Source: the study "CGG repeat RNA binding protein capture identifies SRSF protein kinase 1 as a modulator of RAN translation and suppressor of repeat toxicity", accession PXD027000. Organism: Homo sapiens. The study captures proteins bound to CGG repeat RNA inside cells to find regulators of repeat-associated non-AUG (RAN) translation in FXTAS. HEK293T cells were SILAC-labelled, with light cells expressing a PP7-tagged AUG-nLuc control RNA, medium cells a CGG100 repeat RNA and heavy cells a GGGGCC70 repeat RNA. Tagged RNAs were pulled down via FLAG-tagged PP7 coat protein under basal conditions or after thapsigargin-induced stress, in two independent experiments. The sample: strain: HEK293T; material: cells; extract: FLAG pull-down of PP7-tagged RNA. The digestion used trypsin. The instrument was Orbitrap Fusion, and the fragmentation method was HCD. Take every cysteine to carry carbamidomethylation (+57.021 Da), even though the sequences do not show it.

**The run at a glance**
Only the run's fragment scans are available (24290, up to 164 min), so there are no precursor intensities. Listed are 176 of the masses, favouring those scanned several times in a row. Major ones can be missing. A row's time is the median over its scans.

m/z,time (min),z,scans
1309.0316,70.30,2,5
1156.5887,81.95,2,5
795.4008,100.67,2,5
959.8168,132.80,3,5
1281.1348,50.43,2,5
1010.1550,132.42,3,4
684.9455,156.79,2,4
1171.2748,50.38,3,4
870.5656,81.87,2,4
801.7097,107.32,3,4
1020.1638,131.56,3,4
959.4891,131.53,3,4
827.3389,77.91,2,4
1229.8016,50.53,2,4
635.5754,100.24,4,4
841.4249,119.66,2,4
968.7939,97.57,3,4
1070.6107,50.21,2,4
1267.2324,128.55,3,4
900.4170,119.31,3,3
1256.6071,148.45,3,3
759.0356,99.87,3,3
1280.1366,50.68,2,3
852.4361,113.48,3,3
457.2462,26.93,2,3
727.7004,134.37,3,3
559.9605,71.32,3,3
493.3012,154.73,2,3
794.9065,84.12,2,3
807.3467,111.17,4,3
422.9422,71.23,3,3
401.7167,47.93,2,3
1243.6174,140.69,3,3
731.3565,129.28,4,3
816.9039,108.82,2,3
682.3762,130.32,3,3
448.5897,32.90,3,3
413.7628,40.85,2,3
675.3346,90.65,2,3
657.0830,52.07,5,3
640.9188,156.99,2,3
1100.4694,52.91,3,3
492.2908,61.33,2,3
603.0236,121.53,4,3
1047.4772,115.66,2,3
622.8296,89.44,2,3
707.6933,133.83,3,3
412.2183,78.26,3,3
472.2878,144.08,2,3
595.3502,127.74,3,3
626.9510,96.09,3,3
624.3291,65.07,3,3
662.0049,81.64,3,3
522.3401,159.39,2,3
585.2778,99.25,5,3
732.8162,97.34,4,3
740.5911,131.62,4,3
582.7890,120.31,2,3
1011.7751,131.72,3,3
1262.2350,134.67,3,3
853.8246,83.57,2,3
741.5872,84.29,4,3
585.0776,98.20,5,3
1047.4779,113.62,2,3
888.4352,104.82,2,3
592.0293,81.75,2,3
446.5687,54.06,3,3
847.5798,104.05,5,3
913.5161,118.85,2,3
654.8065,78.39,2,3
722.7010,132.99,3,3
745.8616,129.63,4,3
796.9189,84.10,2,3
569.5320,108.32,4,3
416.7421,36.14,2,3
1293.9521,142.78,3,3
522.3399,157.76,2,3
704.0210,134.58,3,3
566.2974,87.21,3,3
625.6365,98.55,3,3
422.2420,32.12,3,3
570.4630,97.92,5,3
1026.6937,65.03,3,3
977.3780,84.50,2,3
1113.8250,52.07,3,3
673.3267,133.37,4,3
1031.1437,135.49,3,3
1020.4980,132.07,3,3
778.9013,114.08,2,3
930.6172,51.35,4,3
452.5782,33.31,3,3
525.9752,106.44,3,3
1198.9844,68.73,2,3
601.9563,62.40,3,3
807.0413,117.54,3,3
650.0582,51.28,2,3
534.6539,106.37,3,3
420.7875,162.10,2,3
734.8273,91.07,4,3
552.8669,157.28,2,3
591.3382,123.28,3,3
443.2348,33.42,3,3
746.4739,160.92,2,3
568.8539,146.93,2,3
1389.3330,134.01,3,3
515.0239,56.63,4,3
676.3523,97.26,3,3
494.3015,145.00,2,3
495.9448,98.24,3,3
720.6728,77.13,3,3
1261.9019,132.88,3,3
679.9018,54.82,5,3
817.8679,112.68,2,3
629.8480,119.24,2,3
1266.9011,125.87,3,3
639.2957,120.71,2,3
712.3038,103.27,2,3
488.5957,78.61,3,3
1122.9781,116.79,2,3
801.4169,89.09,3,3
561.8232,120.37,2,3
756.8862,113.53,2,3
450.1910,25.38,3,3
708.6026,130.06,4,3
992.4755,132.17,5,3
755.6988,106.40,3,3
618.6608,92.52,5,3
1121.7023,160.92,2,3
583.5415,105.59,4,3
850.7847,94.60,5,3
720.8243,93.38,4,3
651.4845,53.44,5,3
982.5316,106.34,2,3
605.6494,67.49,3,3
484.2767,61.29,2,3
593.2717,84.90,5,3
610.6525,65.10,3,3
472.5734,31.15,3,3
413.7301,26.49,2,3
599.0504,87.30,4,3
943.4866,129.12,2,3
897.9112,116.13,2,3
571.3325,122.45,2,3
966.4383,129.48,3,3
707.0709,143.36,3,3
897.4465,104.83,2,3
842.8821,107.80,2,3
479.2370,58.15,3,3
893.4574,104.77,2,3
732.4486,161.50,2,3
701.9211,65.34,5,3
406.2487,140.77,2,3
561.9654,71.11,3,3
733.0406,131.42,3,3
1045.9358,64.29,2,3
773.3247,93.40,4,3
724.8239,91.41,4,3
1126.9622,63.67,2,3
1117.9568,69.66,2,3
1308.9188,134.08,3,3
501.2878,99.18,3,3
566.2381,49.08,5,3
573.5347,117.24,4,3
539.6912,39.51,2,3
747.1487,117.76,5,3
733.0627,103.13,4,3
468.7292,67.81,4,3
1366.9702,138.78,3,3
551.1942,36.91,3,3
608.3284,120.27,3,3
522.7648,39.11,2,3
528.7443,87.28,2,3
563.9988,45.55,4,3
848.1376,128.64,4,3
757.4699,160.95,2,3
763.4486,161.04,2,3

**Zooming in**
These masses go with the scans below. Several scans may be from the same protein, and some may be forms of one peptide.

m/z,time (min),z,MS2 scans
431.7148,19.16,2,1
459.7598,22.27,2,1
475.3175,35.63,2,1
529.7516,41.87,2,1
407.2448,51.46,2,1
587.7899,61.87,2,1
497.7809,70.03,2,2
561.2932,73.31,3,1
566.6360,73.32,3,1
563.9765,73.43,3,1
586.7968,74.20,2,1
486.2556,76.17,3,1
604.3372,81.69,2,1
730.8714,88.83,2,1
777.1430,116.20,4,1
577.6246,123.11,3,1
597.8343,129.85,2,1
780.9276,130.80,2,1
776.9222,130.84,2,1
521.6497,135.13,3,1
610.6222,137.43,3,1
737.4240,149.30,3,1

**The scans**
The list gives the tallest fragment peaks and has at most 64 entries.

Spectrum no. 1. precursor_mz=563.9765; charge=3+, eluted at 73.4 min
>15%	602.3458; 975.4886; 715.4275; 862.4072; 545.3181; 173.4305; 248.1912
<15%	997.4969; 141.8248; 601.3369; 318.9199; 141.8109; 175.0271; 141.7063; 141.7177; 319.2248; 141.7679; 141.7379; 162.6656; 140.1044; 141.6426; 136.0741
Ranking: {"TK[Label:2H(4)]AEEPSDLIGPEAPK[Label:2H(4)]": "good"}
Protein: NF-kappa-B-activating protein (NKAP, Q8N5F7)
Labelled peaks:
y2 248.19
y3 319.22
y5 545.32
y6 602.35
y7 715.43
b8 862.41
b9 975.49

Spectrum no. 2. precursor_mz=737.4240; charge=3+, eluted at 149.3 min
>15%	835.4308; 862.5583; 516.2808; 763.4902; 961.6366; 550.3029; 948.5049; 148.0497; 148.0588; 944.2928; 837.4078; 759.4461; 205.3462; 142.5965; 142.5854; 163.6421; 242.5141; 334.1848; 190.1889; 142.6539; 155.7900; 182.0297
Ranking: {"VHAELADVLTEAVVDSILAIK[Label:2H(4)]": "good"}
Protein: T-complex protein 1 subunit zeta (CCT6A, P40227)
Labelled peaks:
b10-H2O²⁺ 516.28
b5 550.30
y7 763.49
b8 835.43
y8 862.56
b9 948.50
y9 961.64

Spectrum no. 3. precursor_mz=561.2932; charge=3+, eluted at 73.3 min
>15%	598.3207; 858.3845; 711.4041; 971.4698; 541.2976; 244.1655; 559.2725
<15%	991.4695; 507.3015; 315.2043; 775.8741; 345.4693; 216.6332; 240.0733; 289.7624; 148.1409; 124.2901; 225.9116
Ranking: {"TKAEEPSDLIGPEAPK": "good"}
Protein: NF-kappa-B-activating protein (NKAP, Q8N5F7)
Labelled peaks:
y2 244.17
y3 315.20
y5 541.30
b5 559.27
y6 598.32
y7 711.40
b8 858.38
b9 971.47

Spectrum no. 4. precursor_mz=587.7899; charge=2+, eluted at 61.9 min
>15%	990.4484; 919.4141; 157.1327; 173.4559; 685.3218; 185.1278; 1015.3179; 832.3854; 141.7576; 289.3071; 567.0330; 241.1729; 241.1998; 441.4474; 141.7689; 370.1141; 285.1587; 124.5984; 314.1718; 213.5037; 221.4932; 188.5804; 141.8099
Ranking: {"ALASFNQEER[Label:13C(6)15N(4)]": "firm"}
Protein: NF-kappa-B-activating protein (NKAP, Q8N5F7) (or a close relative)
Labelled peaks:
a2 157.13
b2 185.13
y2 314.17
y5 685.32
y6 832.39
y7 919.41
b9 990.45

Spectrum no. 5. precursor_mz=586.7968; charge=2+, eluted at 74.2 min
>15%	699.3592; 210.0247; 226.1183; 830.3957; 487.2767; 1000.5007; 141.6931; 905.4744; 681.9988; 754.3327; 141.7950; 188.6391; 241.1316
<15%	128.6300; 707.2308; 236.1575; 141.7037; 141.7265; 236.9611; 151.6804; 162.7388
Ranking: {"ATAVMPDGQFK[Label:13C(6)15N(2)]": "good"}
Protein: Peroxiredoxin-1 (PRDX1, Q06830)
Labelled peaks:
b3-H2O 226.12
y4 487.28
y6 699.36
y7 830.40
y9 1000.50

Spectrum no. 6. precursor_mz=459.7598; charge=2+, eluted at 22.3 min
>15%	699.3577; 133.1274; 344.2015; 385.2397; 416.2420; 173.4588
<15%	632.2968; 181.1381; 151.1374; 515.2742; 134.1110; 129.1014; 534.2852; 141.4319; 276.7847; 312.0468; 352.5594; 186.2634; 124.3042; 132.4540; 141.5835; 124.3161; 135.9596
Ranking: {"SK[Label:2H(4)]GQESFK[Label:2H(4)]": "firm"}
Protein: Nucleophosmin (NPM1, P06748)
Labelled peaks:
y1-H2O 133.13
y1-NH3 134.11
y1 151.14
y3 385.24
y7²⁺ 416.24
b5 534.29
y6 699.36

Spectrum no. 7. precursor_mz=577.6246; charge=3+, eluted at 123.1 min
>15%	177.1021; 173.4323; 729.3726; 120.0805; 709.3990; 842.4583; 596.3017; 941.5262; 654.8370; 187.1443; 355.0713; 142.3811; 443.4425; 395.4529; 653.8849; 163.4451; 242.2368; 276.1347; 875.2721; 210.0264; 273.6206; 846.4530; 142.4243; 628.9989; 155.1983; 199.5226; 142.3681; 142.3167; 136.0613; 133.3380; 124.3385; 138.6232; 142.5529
Ranking: {"GFAFVEFSHLQDATR[Label:13C(6)]": "good"}
Protein: RNA-binding protein 10 (RBM10, P98175)
Labelled peaks:
imm F 120.08
a2 177.10
b3 276.13
y11²⁺ 654.84
y6 709.40
y7 846.45

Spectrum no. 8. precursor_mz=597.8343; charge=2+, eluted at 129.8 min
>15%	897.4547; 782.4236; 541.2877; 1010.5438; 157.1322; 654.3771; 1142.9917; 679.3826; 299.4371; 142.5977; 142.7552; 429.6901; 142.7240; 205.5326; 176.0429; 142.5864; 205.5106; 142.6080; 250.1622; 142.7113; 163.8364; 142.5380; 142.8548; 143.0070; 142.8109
Ranking: {"ALLDQLMGTAR[Label:13C(6)]": "firm"}
Protein: Putative RNA-binding protein Luc7-like 1 (LUC7L, Q9NQ29)
Labelled peaks:
a2 157.13
b5 541.29
b6 654.38
y7 782.42
y8 897.45
y9 1010.54

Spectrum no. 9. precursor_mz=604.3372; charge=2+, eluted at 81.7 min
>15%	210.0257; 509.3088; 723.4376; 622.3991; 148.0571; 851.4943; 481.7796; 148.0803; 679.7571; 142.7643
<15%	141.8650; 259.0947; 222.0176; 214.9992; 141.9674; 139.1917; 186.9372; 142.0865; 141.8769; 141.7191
Ranking: {"LDQQTLPLGGR[Label:13C(6)15N(4)]": "good"}
Protein: RNA-binding protein 10 (RBM10, P98175)
Labelled peaks:
y5 509.31
y6 622.40
y7 723.44
y8 851.49

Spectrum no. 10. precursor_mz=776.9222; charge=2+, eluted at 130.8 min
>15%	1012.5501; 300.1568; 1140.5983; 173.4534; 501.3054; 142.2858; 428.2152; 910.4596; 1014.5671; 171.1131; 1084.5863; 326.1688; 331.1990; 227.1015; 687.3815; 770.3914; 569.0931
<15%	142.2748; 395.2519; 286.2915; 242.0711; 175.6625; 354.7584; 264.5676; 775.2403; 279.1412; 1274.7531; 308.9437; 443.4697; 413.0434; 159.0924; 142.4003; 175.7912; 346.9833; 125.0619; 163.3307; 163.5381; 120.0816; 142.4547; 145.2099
Ranking: {"IGELGAPEVWGLSPK": "firm"}
Protein: NF-kappa-B-activating protein (NKAP, Q8N5F7)
Labelled peaks:
imm W 159.09
b2 171.11
b3 300.16
y3 331.20
y5 501.31
y6 687.38
y9 1012.55

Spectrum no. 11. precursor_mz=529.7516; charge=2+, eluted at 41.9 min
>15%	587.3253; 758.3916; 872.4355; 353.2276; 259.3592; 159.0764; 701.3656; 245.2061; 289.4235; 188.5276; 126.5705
Ranking: {"DANGNSFATR[Label:13C(6)]": "firm"}
Protein: Small ribosomal subunit protein eS4, X isoform (RPS4X, P62701) (or a close relative)
Labelled peaks:
a2 159.08
y3 353.23
y5 587.33
y6 701.37
y7 758.39
y8 872.44

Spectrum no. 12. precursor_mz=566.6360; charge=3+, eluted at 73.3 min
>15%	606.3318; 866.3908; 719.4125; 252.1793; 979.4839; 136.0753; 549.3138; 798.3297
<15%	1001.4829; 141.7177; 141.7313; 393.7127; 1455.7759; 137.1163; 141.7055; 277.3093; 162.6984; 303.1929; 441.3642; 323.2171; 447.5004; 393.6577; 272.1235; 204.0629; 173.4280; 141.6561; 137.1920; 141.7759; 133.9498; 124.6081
Ranking: {"TK[Label:13C(6)15N(2)]AEEPSDLIGPEAPK[Label:13C(6)15N(2)]": "good"}
Protein: NF-kappa-B-activating protein (NKAP, Q8N5F7)
Labelled peaks:
y1-H2O 137.12
y2 252.18
y3 323.22
y5 549.31
y6 606.33
y7 719.41
b8 866.39
b9 979.48

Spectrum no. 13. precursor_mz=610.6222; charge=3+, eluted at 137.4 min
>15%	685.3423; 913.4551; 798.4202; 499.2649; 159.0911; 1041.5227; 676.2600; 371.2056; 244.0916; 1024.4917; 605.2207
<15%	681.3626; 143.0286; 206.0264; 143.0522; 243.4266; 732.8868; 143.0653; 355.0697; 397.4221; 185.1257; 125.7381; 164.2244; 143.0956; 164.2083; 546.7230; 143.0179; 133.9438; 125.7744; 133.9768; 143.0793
Ranking: {"MTDQEAIQDLWQWR[Label:13C(6)15N(4)]": "firm"}
Protein: Nucleophosmin (NPM1, P06748)
Labelled peaks:
imm W 159.09
y1 185.13
int. DQ 244.09
y2 371.21
y3 499.26
b5 605.22
b6 676.26
y4 685.34
y5 798.42
y6 913.46
y7-NH3 1024.49
y7 1041.52

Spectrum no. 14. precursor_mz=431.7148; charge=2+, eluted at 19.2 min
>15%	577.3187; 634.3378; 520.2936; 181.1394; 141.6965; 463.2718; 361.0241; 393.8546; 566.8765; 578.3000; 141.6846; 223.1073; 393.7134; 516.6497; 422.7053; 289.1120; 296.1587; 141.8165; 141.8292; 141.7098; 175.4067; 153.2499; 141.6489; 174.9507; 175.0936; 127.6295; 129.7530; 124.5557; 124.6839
Ranking: {"GGGGGGGGGAPR[Label:13C(6)]": "good"}
Protein: Serine/arginine-rich splicing factor 1 (SRSF1, Q07955)
Labelled peaks:
y1 181.14
precursor-H2O²⁺ 422.71
y5 463.27
y6 520.29
y7 577.32
y8 634.34

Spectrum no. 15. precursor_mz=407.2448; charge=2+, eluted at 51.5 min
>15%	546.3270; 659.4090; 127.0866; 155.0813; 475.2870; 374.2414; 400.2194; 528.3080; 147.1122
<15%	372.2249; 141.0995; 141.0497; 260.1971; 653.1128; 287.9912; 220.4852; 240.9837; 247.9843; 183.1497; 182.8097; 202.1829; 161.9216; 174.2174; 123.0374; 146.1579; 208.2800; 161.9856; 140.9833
Ranking: {"GPLATGGIK": "firm"}
Protein: Translation machinery-associated protein 7 (TMA7, Q9Y2S6) (or a close relative)
Labelled peaks:
a2 127.09
y1 147.11
b2 155.08
y2 260.20
y4 374.24
y5 475.29
y6-H2O 528.31
y6 546.33
y7 659.41

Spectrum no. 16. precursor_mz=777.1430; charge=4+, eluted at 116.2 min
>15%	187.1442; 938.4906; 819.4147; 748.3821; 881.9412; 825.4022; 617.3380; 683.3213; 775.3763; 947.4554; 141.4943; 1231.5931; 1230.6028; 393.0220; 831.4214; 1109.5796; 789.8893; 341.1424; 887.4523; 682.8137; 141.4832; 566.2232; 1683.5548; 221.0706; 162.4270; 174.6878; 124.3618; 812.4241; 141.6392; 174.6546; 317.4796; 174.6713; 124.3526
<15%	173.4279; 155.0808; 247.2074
Ranking: {"TLTSQDDK[Label:13C(6)15N(2)]PLNYGHALLPGEGAAMAEYVK[Label:13C(6)15N(2)]": "good"}
Protein: NF-kappa-B-activating protein (NKAP, Q8N5F7)
Labelled peaks:
int. PG 155.08
a2 187.14
y5 617.34
y6 748.38
b14²⁺ 789.89
y7 819.41
b15²⁺ 825.40
b16²⁺ 881.94
b17²⁺ 938.49
y12 1230.60

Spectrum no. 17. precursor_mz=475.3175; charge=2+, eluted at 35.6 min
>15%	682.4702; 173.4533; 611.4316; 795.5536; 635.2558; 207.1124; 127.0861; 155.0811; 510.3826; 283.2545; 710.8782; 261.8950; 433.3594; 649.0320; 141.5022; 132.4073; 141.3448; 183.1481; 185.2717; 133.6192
Relative to scan 15, the neutral mass is about 136.15 Da heavier. Shared peaks include scan 15's b2. Moved by the same mass: scan 15's y1 to 283.25 (y2 here), y4 to 510.38 (y5 here), y5 to 611.43 (y6 here), y6 to 682.47 (y7 here), y7 to 795.55 (y8 here).
Ranking: {"GPLATGGIK[Label:2H(4)]K[Label:2H(4)]": "firm"}
Protein: Translation machinery-associated protein 7 (TMA7, Q9Y2S6) (or a close relative)
Labelled peaks:
a2 127.09
b2 155.08
y2 283.25
y5 510.38
y6 611.43
y7 682.47
y8 795.55

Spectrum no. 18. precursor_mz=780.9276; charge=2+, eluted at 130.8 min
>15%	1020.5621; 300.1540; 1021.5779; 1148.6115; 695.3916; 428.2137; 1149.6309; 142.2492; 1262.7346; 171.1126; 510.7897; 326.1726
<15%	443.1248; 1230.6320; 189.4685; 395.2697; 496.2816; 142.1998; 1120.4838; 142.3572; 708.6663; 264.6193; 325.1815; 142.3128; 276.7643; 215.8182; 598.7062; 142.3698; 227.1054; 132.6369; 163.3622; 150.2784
Relative to scan 10, this peptide measures about 8.01 Da heavier. Shared peaks include that scan's b2 and b3. Moved by the same mass: that scan's y6 to 695.39, y9 to 1020.56.
Ranking: {"IGELGAPEVWGLSPK[Label:13C(6)15N(2)]": "fair"}
Protein: NF-kappa-B-activating protein (NKAP, Q8N5F7), if the peptide is right
Labelled peaks:
b2 171.11
b3 300.15
int. PEV 326.17
y9²⁺ 510.79
y6 695.39
y9 1020.56
y11 1148.61

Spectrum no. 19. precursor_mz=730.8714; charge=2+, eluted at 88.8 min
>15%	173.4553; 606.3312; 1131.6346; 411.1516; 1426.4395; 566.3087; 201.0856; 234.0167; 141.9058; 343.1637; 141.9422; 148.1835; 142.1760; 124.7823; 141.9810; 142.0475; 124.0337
Ranking: {"AEEPSDLIGPEAPK[Label:13C(6)15N(2)]": "tentative"}
Protein: NF-kappa-B-activating protein (NKAP, Q8N5F7), if the peptide is right
Labelled peaks:
b2 201.09
y11²⁺ 566.31
y6 606.33
y11 1131.63

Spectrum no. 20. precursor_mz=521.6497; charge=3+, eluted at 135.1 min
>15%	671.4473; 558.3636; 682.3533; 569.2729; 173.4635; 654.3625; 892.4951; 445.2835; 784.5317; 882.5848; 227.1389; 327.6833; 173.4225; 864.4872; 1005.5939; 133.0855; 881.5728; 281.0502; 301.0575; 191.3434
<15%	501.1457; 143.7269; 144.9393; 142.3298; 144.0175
Ranking: {"LR[Label:13C(6)15N(4)]ECLPLIIFLR[Label:13C(6)15N(4)]": "firm"}
Protein: Small ribosomal subunit protein eS4, X isoform (RPS4X, P62701)
Labelled peaks:
y3 445.28
y4 558.36
b4 569.27
a5 654.36
y5 671.45
b5 682.35
y6 784.53
b7 892.50

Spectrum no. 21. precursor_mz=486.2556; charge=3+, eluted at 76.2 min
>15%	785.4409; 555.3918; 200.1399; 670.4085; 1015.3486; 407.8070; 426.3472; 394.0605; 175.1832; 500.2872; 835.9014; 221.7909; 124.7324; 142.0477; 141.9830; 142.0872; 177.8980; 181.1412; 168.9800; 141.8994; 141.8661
Ranking: {"NLDDTIDDEK[Label:2H(4)]LR[Label:13C(6)]": "firm"}
Protein: Polyadenylate-binding protein 4 (PABPC4, Q13310) (or a close relative)
Labelled peaks:
y1 181.14
a2 200.14
y3 426.35
y8²⁺ 500.29
y4 555.39
y5 670.41
y6 785.44

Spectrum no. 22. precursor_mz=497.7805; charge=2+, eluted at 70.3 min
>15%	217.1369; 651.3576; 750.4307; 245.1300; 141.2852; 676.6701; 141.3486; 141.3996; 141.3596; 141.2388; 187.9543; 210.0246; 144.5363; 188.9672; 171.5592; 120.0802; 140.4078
Ranking: {"MLVSGAGDIK[Label:2H(4)]": "tentative"}
Protein: T-complex protein 1 subunit zeta (CCT6A, P40227) (or a close relative), if the peptide is right
Labelled peaks:
a2 217.14
b2 245.13
y7 651.36
y8 750.43

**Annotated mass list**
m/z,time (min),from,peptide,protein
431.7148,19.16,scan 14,GGGGGGGGGAPR[Label:13C(6)],SRSF1
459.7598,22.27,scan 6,SK[Label:2H(4)]GQESFK[Label:2H(4)],NPM1
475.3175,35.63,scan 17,GPLATGGIK[Label:2H(4)]K[Label:2H(4)],TMA7 (or a close relative)
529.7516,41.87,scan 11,DANGNSFATR[Label:13C(6)],RPS4X (or a close relative)
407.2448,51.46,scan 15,GPLATGGIK,TMA7 (or a close relative)
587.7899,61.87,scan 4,ALASFNQEER[Label:13C(6)15N(4)],NKAP (or a close relative)
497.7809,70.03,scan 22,MLVSGAGDIK[Label:2H(4)] (uncertain),"CCT6A (or a close relative), if the peptide is right"
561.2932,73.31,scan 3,TKAEEPSDLIGPEAPK,NKAP
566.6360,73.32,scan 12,TK[Label:13C(6)15N(2)]AEEPSDLIGPEAPK[Label:13C(6)15N(2)],NKAP
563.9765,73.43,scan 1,TK[Label:2H(4)]AEEPSDLIGPEAPK[Label:2H(4)],NKAP
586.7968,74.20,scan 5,ATAVMPDGQFK[Label:13C(6)15N(2)],PRDX1
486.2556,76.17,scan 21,NLDDTIDDEK[Label:2H(4)]LR[Label:13C(6)],PABPC4 (or a close relative)
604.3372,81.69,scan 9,LDQQTLPLGGR[Label:13C(6)15N(4)],RBM10
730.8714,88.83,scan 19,AEEPSDLIGPEAPK[Label:13C(6)15N(2)] (only a guess),"NKAP, if the peptide is right"
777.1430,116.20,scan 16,TLTSQDDK[Label:13C(6)15N(2)]PLNYGHALLPGEGAAMAEYVK[Label:13C(6)15N(2)],NKAP
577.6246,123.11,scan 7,GFAFVEFSHLQDATR[Label:13C(6)],RBM10
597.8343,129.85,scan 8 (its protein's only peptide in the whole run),ALLDQLMGTAR[Label:13C(6)],LUC7L (rests on one peptide)
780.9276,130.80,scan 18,IGELGAPEVWGLSPK[Label:13C(6)15N(2)] (uncertain),"NKAP, if the peptide is right"
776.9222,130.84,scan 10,IGELGAPEVWGLSPK,NKAP
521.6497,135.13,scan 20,LR[Label:13C(6)15N(4)]ECLPLIIFLR[Label:13C(6)15N(4)],RPS4X
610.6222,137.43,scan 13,MTDQEAIQDLWQWR[Label:13C(6)15N(4)],NPM1
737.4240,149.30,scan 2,VHAELADVLTEAVVDSILAIK[Label:2H(4)],CCT6A

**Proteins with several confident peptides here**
- Scans 1, 3, 4, 10, 12 and 16: 4 peptides of NF-kappa-B-activating protein (NKAP, Q8N5F7). These scans cover residues 137-151, 282-326 and 381-390 of its 415 residues. 1 of the peptides could also come from a close relative. Scans 18 and 19 may belong here too.
- Scans 6 and 13: 2 peptides of Nucleophosmin (NPM1, P06748). These scans cover residues 222-229 and 278-291 of its 294 residues.
- Scans 7 and 9: 2 peptides of RNA-binding protein 10 (RBM10, P98175). These scans cover residues 172-186 and 253-263 of its 930 residues.
- Scans 11 and 20: 2 peptides of Small ribosomal subunit protein eS4, X isoform (RPS4X, P62701). These scans cover residues 38-49 and 212-221 of its 263 residues. 1 of the peptides could also come from a close relative.
- Scans 15 and 17: 2 peptides of Translation machinery-associated protein 7 (TMA7, Q9Y2S6). These scans cover residues 51-60 of its 64 residues. Each could also come from a close relative.